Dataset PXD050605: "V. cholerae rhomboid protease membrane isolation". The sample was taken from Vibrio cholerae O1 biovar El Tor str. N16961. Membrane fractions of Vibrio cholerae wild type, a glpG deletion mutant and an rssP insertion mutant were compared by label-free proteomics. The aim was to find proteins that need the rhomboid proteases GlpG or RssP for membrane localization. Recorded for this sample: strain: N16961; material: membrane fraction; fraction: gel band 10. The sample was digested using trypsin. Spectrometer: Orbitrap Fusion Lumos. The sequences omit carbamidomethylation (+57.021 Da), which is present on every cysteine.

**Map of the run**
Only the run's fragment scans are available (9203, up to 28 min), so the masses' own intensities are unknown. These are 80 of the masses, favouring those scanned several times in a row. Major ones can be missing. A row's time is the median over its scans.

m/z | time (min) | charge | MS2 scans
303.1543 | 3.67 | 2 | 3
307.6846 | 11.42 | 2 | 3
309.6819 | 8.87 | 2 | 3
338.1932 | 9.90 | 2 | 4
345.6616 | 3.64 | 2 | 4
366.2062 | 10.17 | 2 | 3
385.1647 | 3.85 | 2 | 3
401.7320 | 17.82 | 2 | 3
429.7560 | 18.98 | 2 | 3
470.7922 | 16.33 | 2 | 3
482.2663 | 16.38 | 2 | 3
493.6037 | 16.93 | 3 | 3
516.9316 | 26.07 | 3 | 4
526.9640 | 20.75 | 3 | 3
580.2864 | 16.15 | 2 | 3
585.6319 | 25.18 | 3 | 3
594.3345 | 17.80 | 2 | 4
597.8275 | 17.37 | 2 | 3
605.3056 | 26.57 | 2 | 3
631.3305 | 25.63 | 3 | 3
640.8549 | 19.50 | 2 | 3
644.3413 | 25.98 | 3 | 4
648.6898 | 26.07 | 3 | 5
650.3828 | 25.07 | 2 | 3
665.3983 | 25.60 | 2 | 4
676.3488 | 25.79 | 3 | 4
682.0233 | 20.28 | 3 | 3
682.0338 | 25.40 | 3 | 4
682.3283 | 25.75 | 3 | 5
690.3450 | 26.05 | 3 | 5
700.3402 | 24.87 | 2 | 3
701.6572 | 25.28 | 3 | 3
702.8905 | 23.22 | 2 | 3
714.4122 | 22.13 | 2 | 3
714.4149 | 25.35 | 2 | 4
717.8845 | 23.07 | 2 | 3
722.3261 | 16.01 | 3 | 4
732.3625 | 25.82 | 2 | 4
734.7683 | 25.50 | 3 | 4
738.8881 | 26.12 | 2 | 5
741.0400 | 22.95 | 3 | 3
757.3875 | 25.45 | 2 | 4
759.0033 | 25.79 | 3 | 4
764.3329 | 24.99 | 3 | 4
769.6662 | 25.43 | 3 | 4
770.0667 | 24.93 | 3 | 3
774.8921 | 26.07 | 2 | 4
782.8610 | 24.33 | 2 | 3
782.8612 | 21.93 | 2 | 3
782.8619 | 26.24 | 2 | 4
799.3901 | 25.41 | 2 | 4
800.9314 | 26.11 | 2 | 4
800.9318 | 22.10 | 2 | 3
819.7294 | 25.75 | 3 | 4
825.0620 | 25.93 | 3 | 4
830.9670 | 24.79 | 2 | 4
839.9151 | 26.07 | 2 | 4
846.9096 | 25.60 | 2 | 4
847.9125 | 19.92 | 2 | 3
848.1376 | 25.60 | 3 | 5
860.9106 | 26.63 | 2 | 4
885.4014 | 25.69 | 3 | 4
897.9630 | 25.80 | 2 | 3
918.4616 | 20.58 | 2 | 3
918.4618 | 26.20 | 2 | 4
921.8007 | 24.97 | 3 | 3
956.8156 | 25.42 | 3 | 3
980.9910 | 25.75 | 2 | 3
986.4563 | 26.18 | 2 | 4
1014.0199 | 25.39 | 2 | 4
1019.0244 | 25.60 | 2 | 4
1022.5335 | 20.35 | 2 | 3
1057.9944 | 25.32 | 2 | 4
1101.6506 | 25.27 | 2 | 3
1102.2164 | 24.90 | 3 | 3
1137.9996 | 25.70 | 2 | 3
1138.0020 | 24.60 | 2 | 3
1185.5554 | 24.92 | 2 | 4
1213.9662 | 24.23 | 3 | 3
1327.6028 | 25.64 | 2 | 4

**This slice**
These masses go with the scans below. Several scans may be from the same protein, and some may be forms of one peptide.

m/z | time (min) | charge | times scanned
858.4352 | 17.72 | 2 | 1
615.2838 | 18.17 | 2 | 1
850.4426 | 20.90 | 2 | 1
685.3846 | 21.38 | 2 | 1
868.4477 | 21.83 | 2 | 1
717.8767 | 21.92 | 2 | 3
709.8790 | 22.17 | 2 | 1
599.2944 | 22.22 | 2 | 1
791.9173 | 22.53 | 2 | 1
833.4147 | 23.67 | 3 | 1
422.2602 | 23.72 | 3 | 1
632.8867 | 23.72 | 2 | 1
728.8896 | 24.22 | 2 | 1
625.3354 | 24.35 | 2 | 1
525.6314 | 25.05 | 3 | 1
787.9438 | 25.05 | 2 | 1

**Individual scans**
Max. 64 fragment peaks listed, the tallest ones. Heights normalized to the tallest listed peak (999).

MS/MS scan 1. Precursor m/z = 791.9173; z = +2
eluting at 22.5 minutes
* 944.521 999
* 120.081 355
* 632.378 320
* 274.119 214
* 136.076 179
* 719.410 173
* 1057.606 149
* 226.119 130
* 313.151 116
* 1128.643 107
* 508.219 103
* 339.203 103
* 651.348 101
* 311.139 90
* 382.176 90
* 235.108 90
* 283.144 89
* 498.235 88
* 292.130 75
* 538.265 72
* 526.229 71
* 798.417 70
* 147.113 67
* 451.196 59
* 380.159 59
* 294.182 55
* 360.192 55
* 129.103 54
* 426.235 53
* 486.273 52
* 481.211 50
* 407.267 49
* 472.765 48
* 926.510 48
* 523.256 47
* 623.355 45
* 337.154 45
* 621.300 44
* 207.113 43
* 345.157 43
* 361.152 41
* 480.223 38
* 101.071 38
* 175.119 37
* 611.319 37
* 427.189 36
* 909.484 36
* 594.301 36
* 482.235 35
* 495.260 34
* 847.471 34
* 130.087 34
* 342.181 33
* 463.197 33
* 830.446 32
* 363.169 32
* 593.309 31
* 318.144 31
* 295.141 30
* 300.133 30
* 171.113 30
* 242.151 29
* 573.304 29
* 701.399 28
Ion assignments: [(147.113, "y1 +K"), (294.182, "y2 +F"), (407.267, "y3 +L"), (632.378, "y5 +PQ"), (719.410, "y6 +S"), (847.471, "y7 +Q"), (944.521, "y8 +P"), (472.765, "y8^2"), (1057.606, "y9 +L"), (1128.643, "y10 +A"), (292.130, "b3 +GSF"), (526.229, "b5 +YA"), (129.103, "y1-H2O"), (130.087, "y1-NH3"), (701.399, "y6-H2O"), (830.446, "y7-NH3"), (926.510, "y8-H2O"), (274.119, "b3-H2O"), (508.219, "b5-H2O"), (621.300, "b6-H2O"), (498.235, "a5"), (207.113, "int. SF-CO"), (226.119, "int. PQ"), (235.108, "int. SF"), (242.151, "int. QL"), (283.144, "int. FY-CO"), (295.141, "int. PQS-H2O"), (311.139, "int. FY"), (313.151, "int. PQS"), (339.203, "int. LPQ"), (382.176, "int. FYA"), (426.235, "int. LPQS"), (486.273, "int. PQLF"), (495.260, "int. FYAL"), (538.265, "int. PQSPQ"), (651.348, "int. PQSPQL"), (101.071, "imm. Q"), (120.081, "imm. F"), (136.076, "imm. Y")]
What it could be: {"GSFYALPQSPQLFK": "99%"}
From: Aspartate--tRNA ligase (aspS, Q9KSU0)

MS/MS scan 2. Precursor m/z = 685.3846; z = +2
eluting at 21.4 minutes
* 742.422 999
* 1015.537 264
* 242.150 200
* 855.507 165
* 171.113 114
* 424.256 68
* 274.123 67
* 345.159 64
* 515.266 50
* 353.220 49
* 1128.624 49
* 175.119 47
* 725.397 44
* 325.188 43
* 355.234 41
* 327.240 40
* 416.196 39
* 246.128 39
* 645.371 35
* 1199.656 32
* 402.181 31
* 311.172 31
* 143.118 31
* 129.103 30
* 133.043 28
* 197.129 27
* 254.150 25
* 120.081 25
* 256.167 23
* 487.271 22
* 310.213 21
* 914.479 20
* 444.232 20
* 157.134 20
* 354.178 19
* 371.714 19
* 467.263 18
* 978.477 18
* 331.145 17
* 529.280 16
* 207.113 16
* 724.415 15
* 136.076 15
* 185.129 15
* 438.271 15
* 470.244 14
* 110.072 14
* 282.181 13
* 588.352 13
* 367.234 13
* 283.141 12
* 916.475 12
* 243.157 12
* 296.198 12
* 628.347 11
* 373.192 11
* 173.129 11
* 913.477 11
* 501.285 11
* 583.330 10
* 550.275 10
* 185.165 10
Ion assignments: [(175.119, "y1 +R"), (588.352, "y6"), (645.371, "y7 +G"), (742.422, "y8 +P"), (371.714, "y8^2"), (855.507, "y9 +I"), (1015.537, "y10 +C"), (1128.624, "y11 +L"), (1199.656, "y12 +A"), (171.113, "b2 +VA"), (242.150, "b3 +A"), (355.234, "b4 +L"), (515.266, "b5 +C"), (628.347, "b6 +I"), (725.397, "b7 +P"), (724.415, "y8-H2O"), (143.118, "a2"), (327.240, "a4"), (487.271, "a5"), (157.134, "int. AL-CO"), (185.129, "int. AL"), (246.128, "int. LC-CO"), (256.167, "int. AAL"), (274.123, "int. LC"), (283.141, "int. PGGA"), (325.188, "int. IPGG"), (345.159, "int. ALC"), (354.178, "int. PGGAA"), (416.196, "int. AALC"), (467.263, "int. PGGAAL"), (133.043, "imm. C(cam)")]
What it could be: {"VAALCIPGGAALTR": "99%"}
From: Aspartate--tRNA ligase (aspS, Q9KSU0)

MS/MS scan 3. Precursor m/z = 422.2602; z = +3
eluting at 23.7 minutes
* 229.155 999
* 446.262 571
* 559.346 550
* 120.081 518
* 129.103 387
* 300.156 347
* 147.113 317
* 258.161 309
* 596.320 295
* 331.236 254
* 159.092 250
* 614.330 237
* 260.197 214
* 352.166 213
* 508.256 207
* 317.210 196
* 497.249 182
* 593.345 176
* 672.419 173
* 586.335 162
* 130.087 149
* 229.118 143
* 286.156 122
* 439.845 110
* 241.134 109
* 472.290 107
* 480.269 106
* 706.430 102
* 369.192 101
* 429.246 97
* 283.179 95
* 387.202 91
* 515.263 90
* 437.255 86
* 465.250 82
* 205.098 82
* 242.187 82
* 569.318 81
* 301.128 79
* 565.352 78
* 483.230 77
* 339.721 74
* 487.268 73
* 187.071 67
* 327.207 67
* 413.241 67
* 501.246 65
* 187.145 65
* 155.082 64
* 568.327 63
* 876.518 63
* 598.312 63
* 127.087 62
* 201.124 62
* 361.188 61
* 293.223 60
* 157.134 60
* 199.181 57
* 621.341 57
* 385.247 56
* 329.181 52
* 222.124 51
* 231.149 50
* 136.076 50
Ion assignments: [(147.113, "y1 +K"), (260.197, "y2 +L"), (331.236, "y3 +A"), (446.262, "y4 +D"), (559.346, "y5 +L"), (876.518, "y8 +GFL"), (242.187, "b2 +LK"), (593.345, "b5 +FGF"), (706.430, "b6 +L"), (129.103, "y1-H2O"), (130.087, "y1-NH3"), (429.246, "b4-NH3"), (565.352, "a5"), (300.156, "int. LDA"), (352.166, "int. FGF"), (413.241, "int. LLDA"), (465.250, "int. FGFL"), (120.081, "imm. F")]
What it could be: {"LKFGFLLDALK": "99%"}
From: Aspartate--tRNA ligase (aspS, Q9KSU0)

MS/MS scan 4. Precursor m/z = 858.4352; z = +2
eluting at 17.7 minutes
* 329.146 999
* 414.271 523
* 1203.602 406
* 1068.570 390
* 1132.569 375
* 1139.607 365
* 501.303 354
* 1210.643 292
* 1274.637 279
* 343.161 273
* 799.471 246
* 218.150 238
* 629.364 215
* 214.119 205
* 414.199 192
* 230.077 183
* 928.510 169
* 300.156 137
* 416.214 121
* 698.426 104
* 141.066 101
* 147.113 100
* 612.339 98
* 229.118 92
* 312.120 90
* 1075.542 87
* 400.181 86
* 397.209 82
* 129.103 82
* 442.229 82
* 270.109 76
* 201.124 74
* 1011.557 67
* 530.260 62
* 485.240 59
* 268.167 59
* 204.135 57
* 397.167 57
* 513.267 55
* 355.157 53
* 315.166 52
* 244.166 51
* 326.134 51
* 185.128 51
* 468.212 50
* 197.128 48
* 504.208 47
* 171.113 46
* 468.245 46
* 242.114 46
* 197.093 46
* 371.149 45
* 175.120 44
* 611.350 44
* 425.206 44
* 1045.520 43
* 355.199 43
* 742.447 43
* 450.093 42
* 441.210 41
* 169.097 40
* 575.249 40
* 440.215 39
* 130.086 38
Ion assignments: [(147.113, "y1 +K"), (218.150, "y2 +A"), (414.271, "y4 +PV"), (501.303, "y5 +S"), (629.364, "y6 +Q"), (742.447, "y7 +I"), (799.471, "y8 +G"), (928.510, "y9 +E"), (1075.542, "y10 +M(+15.99)"), (1132.569, "y11 +G"), (1203.602, "y12 +A"), (1274.637, "y13 +A"), (214.119, "b2 +VN"), (329.146, "b3 +D"), (442.229, "b4 +L"), (513.267, "b5 +A"), (129.103, "y1-H2O"), (130.086, "y1-NH3"), (201.124, "y2-NH3"), (611.350, "y6-H2O"), (612.339, "y6-NH3"), (1068.570, "y11-CH4SO"), (1139.607, "y12-CH4SO"), (1210.643, "y13-CH4SO"), (197.093, "b2-NH3"), (312.120, "b3-NH3"), (425.206, "b4-NH3"), (171.113, "int. GI"), (185.128, "int. LA"), (197.128, "int. PV"), (229.118, "int. DL"), (230.077, "int. ND"), (268.167, "int. PVA"), (300.156, "int. DLA"), (343.161, "int. NDL"), (355.199, "int. SPVA"), (414.199, "int. NDLA")]
What it could be: {"VNDLAAGM(+15.99)EGIQSPVAK": "99%"}
From: Aspartate--tRNA ligase (aspS, Q9KSU0)

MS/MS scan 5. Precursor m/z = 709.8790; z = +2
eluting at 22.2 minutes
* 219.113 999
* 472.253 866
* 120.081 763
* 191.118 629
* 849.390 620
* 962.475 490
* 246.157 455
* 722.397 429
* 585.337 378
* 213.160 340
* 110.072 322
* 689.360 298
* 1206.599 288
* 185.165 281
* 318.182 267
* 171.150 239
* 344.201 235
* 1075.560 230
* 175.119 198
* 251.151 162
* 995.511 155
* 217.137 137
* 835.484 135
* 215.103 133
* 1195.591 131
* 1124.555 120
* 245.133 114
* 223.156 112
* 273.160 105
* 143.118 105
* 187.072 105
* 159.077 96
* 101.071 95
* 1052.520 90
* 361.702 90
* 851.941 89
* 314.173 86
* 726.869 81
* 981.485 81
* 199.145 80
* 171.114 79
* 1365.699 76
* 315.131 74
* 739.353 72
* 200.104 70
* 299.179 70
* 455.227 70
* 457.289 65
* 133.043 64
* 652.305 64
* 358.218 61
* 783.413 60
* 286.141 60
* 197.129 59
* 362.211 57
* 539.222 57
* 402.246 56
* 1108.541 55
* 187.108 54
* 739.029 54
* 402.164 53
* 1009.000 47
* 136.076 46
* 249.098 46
Ion assignments: [(175.119, "y1 +R"), (402.246, "y3 +NI"), (689.360, "y6 +GTE"), (849.390, "y7 +C"), (962.475, "y8 +L"), (1075.560, "y9 +L"), (1206.599, "y10 +M"), (213.160, "b2 +LV"), (344.201, "b3 +M"), (457.289, "b4 +L"), (185.165, "a2"), (358.218, "int. MLL"), (402.164, "int. GTEN"), (133.043, "imm. C(cam)")]
What it could be: {"LVMLLCGTENIR": "99%"}
From: Aspartate--tRNA ligase (aspS, Q9KSU0)
Further peaks fit a co-eluting peptide: FAVVDAQSGEQHLSGLAECLHLPEAR/4 at m/z 709.35, with b2 219.113, y2 246.157, b3 318.182, y4 472.253, y5 585.337, y6 722.397, y7 835.484, y8 995.511, y9 1124.555, y10 1195.591, y12 1365.699

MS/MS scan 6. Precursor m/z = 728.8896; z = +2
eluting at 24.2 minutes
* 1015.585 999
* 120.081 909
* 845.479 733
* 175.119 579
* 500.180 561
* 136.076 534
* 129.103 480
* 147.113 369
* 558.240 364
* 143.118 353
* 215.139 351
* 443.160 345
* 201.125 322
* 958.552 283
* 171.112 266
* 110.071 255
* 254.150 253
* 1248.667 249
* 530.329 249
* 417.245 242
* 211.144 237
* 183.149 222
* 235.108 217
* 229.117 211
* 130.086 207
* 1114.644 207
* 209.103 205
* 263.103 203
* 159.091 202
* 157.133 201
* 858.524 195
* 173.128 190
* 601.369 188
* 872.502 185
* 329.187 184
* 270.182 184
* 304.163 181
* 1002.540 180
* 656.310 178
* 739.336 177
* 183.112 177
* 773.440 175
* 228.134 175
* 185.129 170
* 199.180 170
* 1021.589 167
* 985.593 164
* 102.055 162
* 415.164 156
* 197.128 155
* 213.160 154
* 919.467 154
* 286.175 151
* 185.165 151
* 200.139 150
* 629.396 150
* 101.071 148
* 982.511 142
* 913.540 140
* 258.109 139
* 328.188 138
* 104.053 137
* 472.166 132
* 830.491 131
Ion assignments: [(147.113, "y1 +K"), (773.440, "y7"), (872.502, "y8 +V"), (985.593, "y9 +L"), (1114.644, "y10 +E"), (129.103, "y1-H2O"), (130.086, "y1-NH3"), (102.055, "imm. E"), (104.053, "imm. M")]
What it could be: {"NPMELVDVADLLK": "90%"}
From: Aspartate--tRNA ligase (aspS, Q9KSU0)

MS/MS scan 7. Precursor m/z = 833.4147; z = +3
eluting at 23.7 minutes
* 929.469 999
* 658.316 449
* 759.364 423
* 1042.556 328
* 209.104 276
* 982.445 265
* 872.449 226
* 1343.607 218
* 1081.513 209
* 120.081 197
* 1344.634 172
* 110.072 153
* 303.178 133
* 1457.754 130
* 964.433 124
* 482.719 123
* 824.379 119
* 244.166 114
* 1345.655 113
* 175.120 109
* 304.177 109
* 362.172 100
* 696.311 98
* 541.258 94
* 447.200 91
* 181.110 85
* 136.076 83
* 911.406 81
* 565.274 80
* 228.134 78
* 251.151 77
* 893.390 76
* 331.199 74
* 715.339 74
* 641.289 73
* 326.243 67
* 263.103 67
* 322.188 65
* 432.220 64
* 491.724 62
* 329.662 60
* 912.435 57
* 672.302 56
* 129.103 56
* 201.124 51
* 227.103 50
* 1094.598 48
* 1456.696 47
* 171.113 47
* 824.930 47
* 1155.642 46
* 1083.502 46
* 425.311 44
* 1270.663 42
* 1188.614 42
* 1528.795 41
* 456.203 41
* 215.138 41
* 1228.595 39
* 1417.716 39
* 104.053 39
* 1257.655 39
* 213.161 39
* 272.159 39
Ion assignments: [(175.120, "y1 +R"), (303.178, "y2 +Q"), (432.220, "y3 +E"), (658.316, "y5 +PE"), (329.662, "y5^2"), (759.364, "y6 +T"), (872.449, "y7 +I"), (929.469, "y8 +G"), (1042.556, "y9 +L"), (1155.642, "y10 +I"), (1270.663, "y11 +D"), (251.151, "b2 +IH"), (565.274, "b5 +NAE"), (696.311, "b6 +M"), (824.379, "b7 +Q"), (911.406, "b8 +S"), (456.203, "b8^2"), (982.445, "b9 +A"), (491.724, "b9^2"), (1081.513, "b10 +V"), (541.258, "b10^2"), (1343.607, "b12 +FD"), (672.302, "b12^2"), (1456.696, "b13 +I"), (641.289, "y5-NH3"), (912.435, "y8-NH3"), (893.390, "b8-H2O"), (447.200, "b8-H2O^2"), (964.433, "b9-H2O"), (482.719, "b9-H2O^2"), (171.113, "int. AV"), (215.138, "int. IT"), (227.103, "int. PE"), (263.103, "int. FD"), (272.159, "int. GIT"), (362.172, "int. VFD"), (104.053, "imm. M"), (110.072, "imm. H"), (120.081, "imm. F")]
What it could be: {"IHNAEMQSAVFDILGITPEEQR": "98%"}
From: Aspartate--tRNA ligase (aspS, Q9KSU0)

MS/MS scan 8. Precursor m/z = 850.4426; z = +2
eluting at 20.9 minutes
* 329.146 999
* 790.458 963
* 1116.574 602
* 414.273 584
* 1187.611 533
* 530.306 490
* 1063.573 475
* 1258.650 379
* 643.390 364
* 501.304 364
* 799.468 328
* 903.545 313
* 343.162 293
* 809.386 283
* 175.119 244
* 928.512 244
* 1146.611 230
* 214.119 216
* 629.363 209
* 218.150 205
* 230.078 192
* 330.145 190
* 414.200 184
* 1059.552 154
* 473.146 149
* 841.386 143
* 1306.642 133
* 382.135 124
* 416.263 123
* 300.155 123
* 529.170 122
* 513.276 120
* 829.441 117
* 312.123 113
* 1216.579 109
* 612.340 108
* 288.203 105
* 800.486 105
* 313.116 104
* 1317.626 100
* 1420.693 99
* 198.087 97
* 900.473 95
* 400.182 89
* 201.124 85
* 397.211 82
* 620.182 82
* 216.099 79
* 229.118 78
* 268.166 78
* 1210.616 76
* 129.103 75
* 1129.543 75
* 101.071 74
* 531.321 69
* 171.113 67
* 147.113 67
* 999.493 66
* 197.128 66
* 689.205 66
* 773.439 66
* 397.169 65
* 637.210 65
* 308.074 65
Against scan 4, the neutral mass is about 15.99 Da lighter. The peaks in common include scan 4's b3, y1, y2, y4, y5, y6, y8 and y9. Shifted by that mass: scan 4's y10 to 1059.552, y11 to 1116.574, y12 to 1187.611, y13 to 1258.650.
Ion assignments: [(147.113, "y1 +K"), (218.150, "y2 +A"), (414.273, "y4 +PV"), (501.304, "y5 +S"), (629.363, "y6 +Q"), (799.468, "y8 +GI"), (928.512, "y9 +E"), (1059.552, "y10 +M"), (1116.574, "y11 +G"), (1187.611, "y12 +A"), (1258.650, "y13 +A"), (214.119, "b2 +VN"), (329.146, "b3 +D"), (129.103, "y1-H2O"), (201.124, "y2-NH3"), (612.340, "y6-NH3"), (312.123, "b3-NH3"), (171.113, "int. GI"), (197.128, "int. PV"), (198.087, "int. QS-H2O"), (216.099, "int. QS"), (229.118, "int. DL"), (230.078, "int. ND"), (268.166, "int. PVA"), (300.155, "int. DLA"), (343.162, "int. NDL"), (414.200, "int. NDLA"), (101.071, "imm. Q")]
What it could be: {"VNDLAAGMEGIQSPVAK": "90%"}
From: Aspartate--tRNA ligase (aspS, Q9KSU0)

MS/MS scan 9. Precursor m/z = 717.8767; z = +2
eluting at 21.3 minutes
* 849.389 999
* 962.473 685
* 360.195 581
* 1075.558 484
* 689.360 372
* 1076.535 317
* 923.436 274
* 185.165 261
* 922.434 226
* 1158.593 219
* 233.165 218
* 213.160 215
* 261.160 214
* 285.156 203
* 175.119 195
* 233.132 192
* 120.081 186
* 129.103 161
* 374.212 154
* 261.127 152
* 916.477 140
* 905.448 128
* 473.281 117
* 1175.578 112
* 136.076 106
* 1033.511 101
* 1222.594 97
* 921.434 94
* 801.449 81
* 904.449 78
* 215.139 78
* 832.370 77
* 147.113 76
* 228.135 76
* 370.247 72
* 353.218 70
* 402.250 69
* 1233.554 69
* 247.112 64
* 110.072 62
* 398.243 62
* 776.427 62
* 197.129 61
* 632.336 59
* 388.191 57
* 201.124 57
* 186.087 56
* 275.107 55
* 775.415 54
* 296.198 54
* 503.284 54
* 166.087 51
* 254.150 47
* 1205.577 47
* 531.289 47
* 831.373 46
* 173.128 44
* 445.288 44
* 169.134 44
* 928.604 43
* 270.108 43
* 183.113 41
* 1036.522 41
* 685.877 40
Against scan 5, this peptide measures about 16.00 Da heavier. Shared peaks include that scan's b2, y1, y3, y6, y7, y8 and y9. Moved by the same mass: scan 5's b3 to 360.195, b4 to 473.281, y10 to 1222.594.
Ion assignments: [(175.119, "y1 +R"), (402.250, "y3 +NI"), (531.289, "y4 +E"), (632.336, "y5 +T"), (689.360, "y6 +G"), (849.389, "y7 +C"), (962.473, "y8 +L"), (1075.558, "y9 +L"), (1222.594, "y10 +M(+15.99)"), (213.160, "b2 +LV"), (360.195, "b3 +M(+15.99)"), (473.281, "b4 +L"), (1033.511, "b9"), (831.373, "y7-H2O"), (832.370, "y7-NH3"), (1158.593, "y10-CH4SO"), (1205.577, "y10-NH3"), (296.198, "b3-CH4SO"), (185.165, "a2"), (445.288, "a4"), (685.877, "prec-CH4SO^2"), (228.135, "int. NI"), (233.132, "int. M(+15.99)L-CO"), (247.112, "int. VM(+15.99)"), (261.127, "int. M(+15.99)L"), (374.212, "int. M(+15.99)LL")]
What it could be: {"LVM(+15.99)LLCGTENIR": "99%"}
From: Aspartate--tRNA ligase (aspS, Q9KSU0)

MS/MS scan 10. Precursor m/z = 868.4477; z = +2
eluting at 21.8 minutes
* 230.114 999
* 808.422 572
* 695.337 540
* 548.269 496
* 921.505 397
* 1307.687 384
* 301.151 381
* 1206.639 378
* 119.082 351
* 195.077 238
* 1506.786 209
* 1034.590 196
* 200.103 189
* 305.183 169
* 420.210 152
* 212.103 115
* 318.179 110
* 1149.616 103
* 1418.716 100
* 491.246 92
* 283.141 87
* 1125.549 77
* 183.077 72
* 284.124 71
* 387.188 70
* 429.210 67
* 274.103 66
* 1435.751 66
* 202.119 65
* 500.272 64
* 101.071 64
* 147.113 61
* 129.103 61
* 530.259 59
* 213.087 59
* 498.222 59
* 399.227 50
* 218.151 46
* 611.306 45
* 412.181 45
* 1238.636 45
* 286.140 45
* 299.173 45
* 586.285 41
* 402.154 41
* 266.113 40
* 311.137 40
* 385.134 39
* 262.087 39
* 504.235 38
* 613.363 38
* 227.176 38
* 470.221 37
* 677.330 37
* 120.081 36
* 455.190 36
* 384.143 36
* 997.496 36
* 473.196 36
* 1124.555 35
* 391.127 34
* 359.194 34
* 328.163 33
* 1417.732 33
Ion assignments: [(147.113, "y1 +K"), (218.151, "y2 +A"), (305.183, "y3 +S"), (420.210, "y4 +D"), (491.246, "y5 +A"), (548.269, "y6 +G"), (695.337, "y7 +F"), (808.422, "y8 +L"), (921.505, "y9 +I"), (1034.590, "y10 +I"), (1149.616, "y11 +D"), (1206.639, "y12 +G"), (1307.687, "y13 +T"), (1435.751, "y14 +Q"), (1506.786, "y15 +A"), (230.114, "b2 +TQ"), (301.151, "b3 +A"), (429.210, "b4 +Q"), (530.259, "b5 +T"), (129.103, "y1-H2O"), (677.330, "y7-H2O"), (1417.732, "y14-H2O"), (1418.716, "y14-NH3"), (212.103, "b2-H2O"), (213.087, "b2-NH3"), (283.141, "b3-H2O"), (284.124, "b3-NH3"), (412.181, "b4-NH3"), (202.119, "a2"), (200.103, "int. QA"), (227.176, "int. II"), (274.103, "int. TGD"), (286.140, "int. GDI"), (328.163, "int. QAQ"), (387.188, "int. TGDI"), (399.227, "int. GDII"), (101.071, "imm. Q"), (120.081, "imm. F")]
What it could be: {"TQAQTGDIILFGADSAK": "99%"}
From: Aspartate--tRNA ligase (aspS, Q9KSU0)

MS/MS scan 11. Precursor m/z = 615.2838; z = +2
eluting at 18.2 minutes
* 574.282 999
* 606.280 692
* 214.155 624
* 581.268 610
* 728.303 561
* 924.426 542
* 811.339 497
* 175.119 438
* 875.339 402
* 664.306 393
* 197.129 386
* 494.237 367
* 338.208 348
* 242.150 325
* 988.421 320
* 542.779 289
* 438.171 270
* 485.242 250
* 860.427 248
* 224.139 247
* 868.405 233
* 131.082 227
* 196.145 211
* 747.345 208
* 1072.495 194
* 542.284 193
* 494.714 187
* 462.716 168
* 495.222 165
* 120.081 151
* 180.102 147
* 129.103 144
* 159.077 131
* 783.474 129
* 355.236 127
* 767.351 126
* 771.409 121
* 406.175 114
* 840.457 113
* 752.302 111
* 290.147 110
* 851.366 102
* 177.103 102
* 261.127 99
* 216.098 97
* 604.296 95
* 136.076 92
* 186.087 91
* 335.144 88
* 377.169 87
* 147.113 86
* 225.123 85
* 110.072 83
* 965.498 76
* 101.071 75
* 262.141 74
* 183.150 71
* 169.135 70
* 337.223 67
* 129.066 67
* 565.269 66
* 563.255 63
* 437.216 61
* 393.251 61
Ion assignments: [(175.119, "y1 +R"), (290.147, "y2 +D"), (437.216, "y3 +F"), (494.237, "y4 +G"), (581.268, "y5 +S"), (728.303, "y6 +M(+15.99)"), (875.339, "y7 +M(+15.99)"), (438.171, "y7^2"), (988.421, "y8 +L"), (494.714, "y8^2"), (242.150, "b2 +QL"), (355.236, "b3 +L"), (563.255, "y5-H2O"), (664.306, "y6-CH4SO"), (811.339, "y7-CH4SO"), (406.175, "y7-CH4SO^2"), (924.426, "y8-CH4SO"), (462.716, "y8-CH4SO^2"), (224.139, "b2-H2O"), (225.123, "b2-NH3"), (337.223, "b3-H2O"), (338.208, "b3-NH3"), (485.242, "b4-NH3"), (101.071, "a1"), (214.155, "a2"), (606.280, "prec-H2O^2"), (261.127, "int. LM(+15.99)"), (120.081, "imm. F")]
What it could be: {"QLLM(+15.99)M(+15.99)SGFDR": "99%"}
From: Aspartate--tRNA ligase (aspS, Q9KSU0)

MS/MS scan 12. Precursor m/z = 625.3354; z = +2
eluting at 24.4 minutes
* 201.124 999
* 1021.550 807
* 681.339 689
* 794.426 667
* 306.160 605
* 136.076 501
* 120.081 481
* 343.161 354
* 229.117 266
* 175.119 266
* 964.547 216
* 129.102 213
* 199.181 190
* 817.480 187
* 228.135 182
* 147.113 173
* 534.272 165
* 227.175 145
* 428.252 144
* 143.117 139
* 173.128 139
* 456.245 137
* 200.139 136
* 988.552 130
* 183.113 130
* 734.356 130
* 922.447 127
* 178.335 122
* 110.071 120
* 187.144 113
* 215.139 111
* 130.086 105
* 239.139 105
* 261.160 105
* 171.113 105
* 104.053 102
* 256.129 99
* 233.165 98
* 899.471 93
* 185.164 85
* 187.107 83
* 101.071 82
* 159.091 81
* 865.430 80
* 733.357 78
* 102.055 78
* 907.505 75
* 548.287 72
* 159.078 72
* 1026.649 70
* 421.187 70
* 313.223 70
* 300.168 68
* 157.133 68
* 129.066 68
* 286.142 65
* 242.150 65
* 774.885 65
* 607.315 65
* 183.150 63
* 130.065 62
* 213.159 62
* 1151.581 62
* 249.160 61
Ion assignments: [(175.119, "y1 +R"), (306.160, "y2 +M"), (421.187, "y3 +D"), (534.272, "y4 +I"), (681.339, "y5 +F"), (794.426, "y6 +I"), (907.505, "y7 +L"), (1021.550, "y9 +GG"), (229.117, "b2 +DL"), (286.142, "b3 +G"), (343.161, "b4 +G"), (456.245, "b5 +L"), (201.124, "a2"), (428.252, "a5"), (143.117, "int. LG-CO"), (171.113, "int. LG"), (199.181, "int. LI-CO"), (227.175, "int. LI"), (228.135, "int. LGG"), (233.165, "int. IF-CO"), (261.160, "int. IF"), (104.053, "imm. M"), (120.081, "imm. F")]
What it could be: {"DLGGLIFIDMR": "99%"}
From: Aspartate--tRNA ligase (aspS, Q9KSU0)

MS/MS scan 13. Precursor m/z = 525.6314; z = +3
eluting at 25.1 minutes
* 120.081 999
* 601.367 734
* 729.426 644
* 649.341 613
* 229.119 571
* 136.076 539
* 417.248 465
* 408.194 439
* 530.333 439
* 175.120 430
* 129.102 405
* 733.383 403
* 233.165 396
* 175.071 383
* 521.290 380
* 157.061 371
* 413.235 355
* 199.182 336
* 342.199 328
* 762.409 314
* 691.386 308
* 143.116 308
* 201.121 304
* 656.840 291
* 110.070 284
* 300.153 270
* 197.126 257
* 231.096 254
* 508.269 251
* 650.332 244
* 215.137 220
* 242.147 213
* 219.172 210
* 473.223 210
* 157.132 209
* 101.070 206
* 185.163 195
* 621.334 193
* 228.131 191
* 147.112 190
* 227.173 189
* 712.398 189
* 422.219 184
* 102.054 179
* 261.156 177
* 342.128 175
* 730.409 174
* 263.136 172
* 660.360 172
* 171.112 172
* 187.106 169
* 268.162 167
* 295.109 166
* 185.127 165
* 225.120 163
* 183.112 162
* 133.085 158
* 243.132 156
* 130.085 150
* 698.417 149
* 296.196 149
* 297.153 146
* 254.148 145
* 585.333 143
Ion assignments: [(175.120, "y1 +R"), (417.248, "y3 +IE"), (530.333, "y4 +I"), (601.367, "y5 +A"), (729.426, "y6 +Q"), (261.156, "b2 +FL"), (733.383, "b6"), (712.398, "y6-NH3"), (233.165, "a2"), (473.223, "int. LTEE"), (101.070, "imm. Q"), (102.054, "imm. E"), (120.081, "imm. F")]
What it could be: {"FLTEEIIQAIIER": "99%"}
From: Aspartate--tRNA ligase (aspS, Q9KSU0)

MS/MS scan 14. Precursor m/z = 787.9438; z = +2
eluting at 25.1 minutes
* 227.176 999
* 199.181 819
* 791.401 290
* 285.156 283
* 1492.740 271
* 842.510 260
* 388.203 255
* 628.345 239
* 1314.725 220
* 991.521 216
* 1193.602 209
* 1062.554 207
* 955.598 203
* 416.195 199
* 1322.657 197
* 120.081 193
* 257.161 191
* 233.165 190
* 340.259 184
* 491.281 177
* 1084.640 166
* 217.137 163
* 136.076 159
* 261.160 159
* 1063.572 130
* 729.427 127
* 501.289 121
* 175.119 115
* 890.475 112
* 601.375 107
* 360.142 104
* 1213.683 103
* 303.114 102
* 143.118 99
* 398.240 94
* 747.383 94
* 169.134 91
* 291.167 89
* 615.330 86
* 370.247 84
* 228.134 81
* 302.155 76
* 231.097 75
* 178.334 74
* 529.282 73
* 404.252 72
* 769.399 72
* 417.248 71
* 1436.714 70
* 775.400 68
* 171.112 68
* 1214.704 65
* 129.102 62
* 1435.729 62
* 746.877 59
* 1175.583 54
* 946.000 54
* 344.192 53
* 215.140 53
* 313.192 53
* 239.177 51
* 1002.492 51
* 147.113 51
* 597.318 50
The same neutral mass as scan 13, in a different charge state and at about the same time. Shared peaks include scan 13's b2, y1, y3, y5 and y6.
Ion assignments: [(175.119, "y1 +R"), (417.248, "y3 +IE"), (601.375, "y5 +AI"), (729.427, "y6 +Q"), (842.510, "y7 +I"), (955.598, "y8 +I"), (1084.640, "y9 +E"), (1213.683, "y10 +E"), (1314.725, "y11 +T"), (261.160, "b2 +FL"), (233.165, "a2"), (360.142, "int. TEE"), (120.081, "imm. F")]
What it could be: {"FLTEEIIQAIIER": "99%"}
From: Aspartate--tRNA ligase (aspS, Q9KSU0)
Further peaks fit a co-eluting peptide: LLIMGGGIIGLEMATVYHSLGSK/3 at m/z 787.43, with y1 147.113, b2 227.176, y3 291.167, b3 340.259, y4 404.252, y5 491.281, y6 628.345, y8 890.475, y9 991.521, y10 1062.554, y11 1193.602, y13 1435.729

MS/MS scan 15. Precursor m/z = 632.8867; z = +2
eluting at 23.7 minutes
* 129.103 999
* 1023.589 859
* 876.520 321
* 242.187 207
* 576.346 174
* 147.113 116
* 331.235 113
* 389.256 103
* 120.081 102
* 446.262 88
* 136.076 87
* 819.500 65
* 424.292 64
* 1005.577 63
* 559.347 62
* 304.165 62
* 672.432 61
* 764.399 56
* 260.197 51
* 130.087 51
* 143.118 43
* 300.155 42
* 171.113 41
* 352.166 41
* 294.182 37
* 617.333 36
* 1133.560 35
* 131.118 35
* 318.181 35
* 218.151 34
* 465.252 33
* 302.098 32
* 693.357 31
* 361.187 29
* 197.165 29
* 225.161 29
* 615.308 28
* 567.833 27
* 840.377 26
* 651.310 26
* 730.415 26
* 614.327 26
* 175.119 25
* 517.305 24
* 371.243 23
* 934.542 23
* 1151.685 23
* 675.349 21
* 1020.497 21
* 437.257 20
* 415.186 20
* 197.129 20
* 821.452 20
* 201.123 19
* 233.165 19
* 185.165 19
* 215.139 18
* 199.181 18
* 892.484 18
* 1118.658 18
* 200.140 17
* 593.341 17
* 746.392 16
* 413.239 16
Same neutral mass as scan 3, in a different charge state and at about the same time. Shared peaks include scan 3's b2, b5, y1, y2, y3, y4, y5 and y8.
Ion assignments: [(147.113, "y1 +K"), (260.197, "y2 +L"), (331.235, "y3 +A"), (446.262, "y4 +D"), (559.347, "y5 +L"), (672.432, "y6 +L"), (876.520, "y8 +GF"), (1023.589, "y9 +F"), (1151.685, "y10 +K"), (576.346, "y10^2"), (242.187, "b2 +LK"), (389.256, "b3 +F"), (593.341, "b5 +GF"), (934.542, "b8 +LLD"), (1005.577, "b9 +A"), (1118.658, "b10 +L"), (129.103, "y1-H2O"), (130.087, "y1-NH3"), (567.833, "y10-NH3^2"), (225.161, "b2-NH3"), (371.243, "b3-H2O"), (300.155, "int. LDA"), (318.181, "int. GFL"), (352.166, "int. FGF"), (413.239, "int. LLDA"), (465.252, "int. FGFL"), (120.081, "imm. F")]
What it could be: {"LKFGFLLDALK": "99%"}
From: Aspartate--tRNA ligase (aspS, Q9KSU0)

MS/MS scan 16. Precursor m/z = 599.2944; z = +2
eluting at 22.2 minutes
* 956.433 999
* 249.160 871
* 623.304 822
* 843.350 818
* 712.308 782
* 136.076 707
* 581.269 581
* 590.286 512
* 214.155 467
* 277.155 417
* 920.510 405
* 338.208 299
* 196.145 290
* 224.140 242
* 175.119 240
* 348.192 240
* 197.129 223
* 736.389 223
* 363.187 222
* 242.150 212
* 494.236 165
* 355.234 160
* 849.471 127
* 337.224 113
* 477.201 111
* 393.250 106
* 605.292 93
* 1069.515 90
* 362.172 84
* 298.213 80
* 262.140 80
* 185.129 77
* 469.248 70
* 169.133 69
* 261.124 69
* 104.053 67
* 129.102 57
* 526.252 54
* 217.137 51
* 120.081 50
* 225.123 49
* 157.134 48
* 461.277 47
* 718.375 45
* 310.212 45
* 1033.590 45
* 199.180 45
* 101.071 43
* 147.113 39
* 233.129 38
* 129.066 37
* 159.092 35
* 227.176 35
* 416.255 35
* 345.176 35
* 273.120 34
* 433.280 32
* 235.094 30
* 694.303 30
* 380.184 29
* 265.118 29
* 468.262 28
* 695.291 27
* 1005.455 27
Compared with scan 11, the neutral mass is about 31.98 Da lighter. Recurring here: that scan's b2, b3, y1, y4 and y5. Shifted by that mass: that scan's y7 to 843.350, y8 to 956.433.
Ion assignments: [(175.119, "y1 +R"), (494.236, "y4 +GFD"), (581.269, "y5 +S"), (712.308, "y6 +M"), (843.350, "y7 +M"), (956.433, "y8 +L"), (1069.515, "y9 +L"), (242.150, "b2 +QL"), (355.234, "b3 +L"), (273.120, "y2-NH3"), (694.303, "y6-H2O"), (526.252, "y9-H2O^2"), (224.140, "b2-H2O"), (225.123, "b2-NH3"), (337.224, "b3-H2O"), (338.208, "b3-NH3"), (468.262, "b4-H2O"), (469.248, "b4-NH3"), (1005.455, "b9-H2O"), (101.071, "a1"), (214.155, "a2"), (590.286, "prec-H2O^2"), (199.180, "int. LL-CO"), (227.176, "int. LL"), (104.053, "imm. M"), (120.081, "imm. F")]
What it could be: {"QLLMMSGFDR": "90%"}
From: Aspartate--tRNA ligase (aspS, Q9KSU0)
Further peaks fit a co-eluting peptide: YLALLPYTDK/2 at m/z 598.83, with y1 147.113, y2 262.140, b2 277.155, b3 348.192, y3 363.187, b4 461.277, y5 623.304, y6 736.389, y7 849.471, y8 920.510, y9 1033.590

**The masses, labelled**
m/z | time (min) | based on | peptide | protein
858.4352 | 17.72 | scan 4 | VNDLAAGM(+15.99)EGIQSPVAK | aspS
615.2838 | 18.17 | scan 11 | QLLM(+15.99)M(+15.99)SGFDR | aspS
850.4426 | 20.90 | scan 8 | VNDLAAGMEGIQSPVAK | aspS
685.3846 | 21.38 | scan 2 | VAALCIPGGAALTR | aspS
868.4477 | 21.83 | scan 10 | TQAQTGDIILFGADSAK | aspS
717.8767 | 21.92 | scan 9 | LVM(+15.99)LLCGTENIR | aspS
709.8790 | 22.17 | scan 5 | LVMLLCGTENIR | aspS
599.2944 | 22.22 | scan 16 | QLLMMSGFDR | aspS
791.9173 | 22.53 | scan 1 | GSFYALPQSPQLFK | aspS
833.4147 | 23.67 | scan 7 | IHNAEMQSAVFDILGITPEEQR | aspS
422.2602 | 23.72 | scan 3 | LKFGFLLDALK | aspS
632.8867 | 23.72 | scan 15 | LKFGFLLDALK | aspS
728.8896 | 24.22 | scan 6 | NPMELVDVADLLK | aspS
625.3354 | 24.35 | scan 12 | DLGGLIFIDMR | aspS
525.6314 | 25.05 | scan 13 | FLTEEIIQAIIER | aspS
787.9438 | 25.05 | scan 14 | FLTEEIIQAIIER | aspS

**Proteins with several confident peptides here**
- Scans 1, 2, 3, 4, 5, 6, 7, 8, 9, 10, 11, 12, 13, 14, 15 and 16: 11 peptides of Aspartate--tRNA ligase (aspS, Q9KSU0). These scans cover residues 29-39, 185-208, 288-300, 318-331, 354-400, 490-522 and 538-549 of its 591 residues.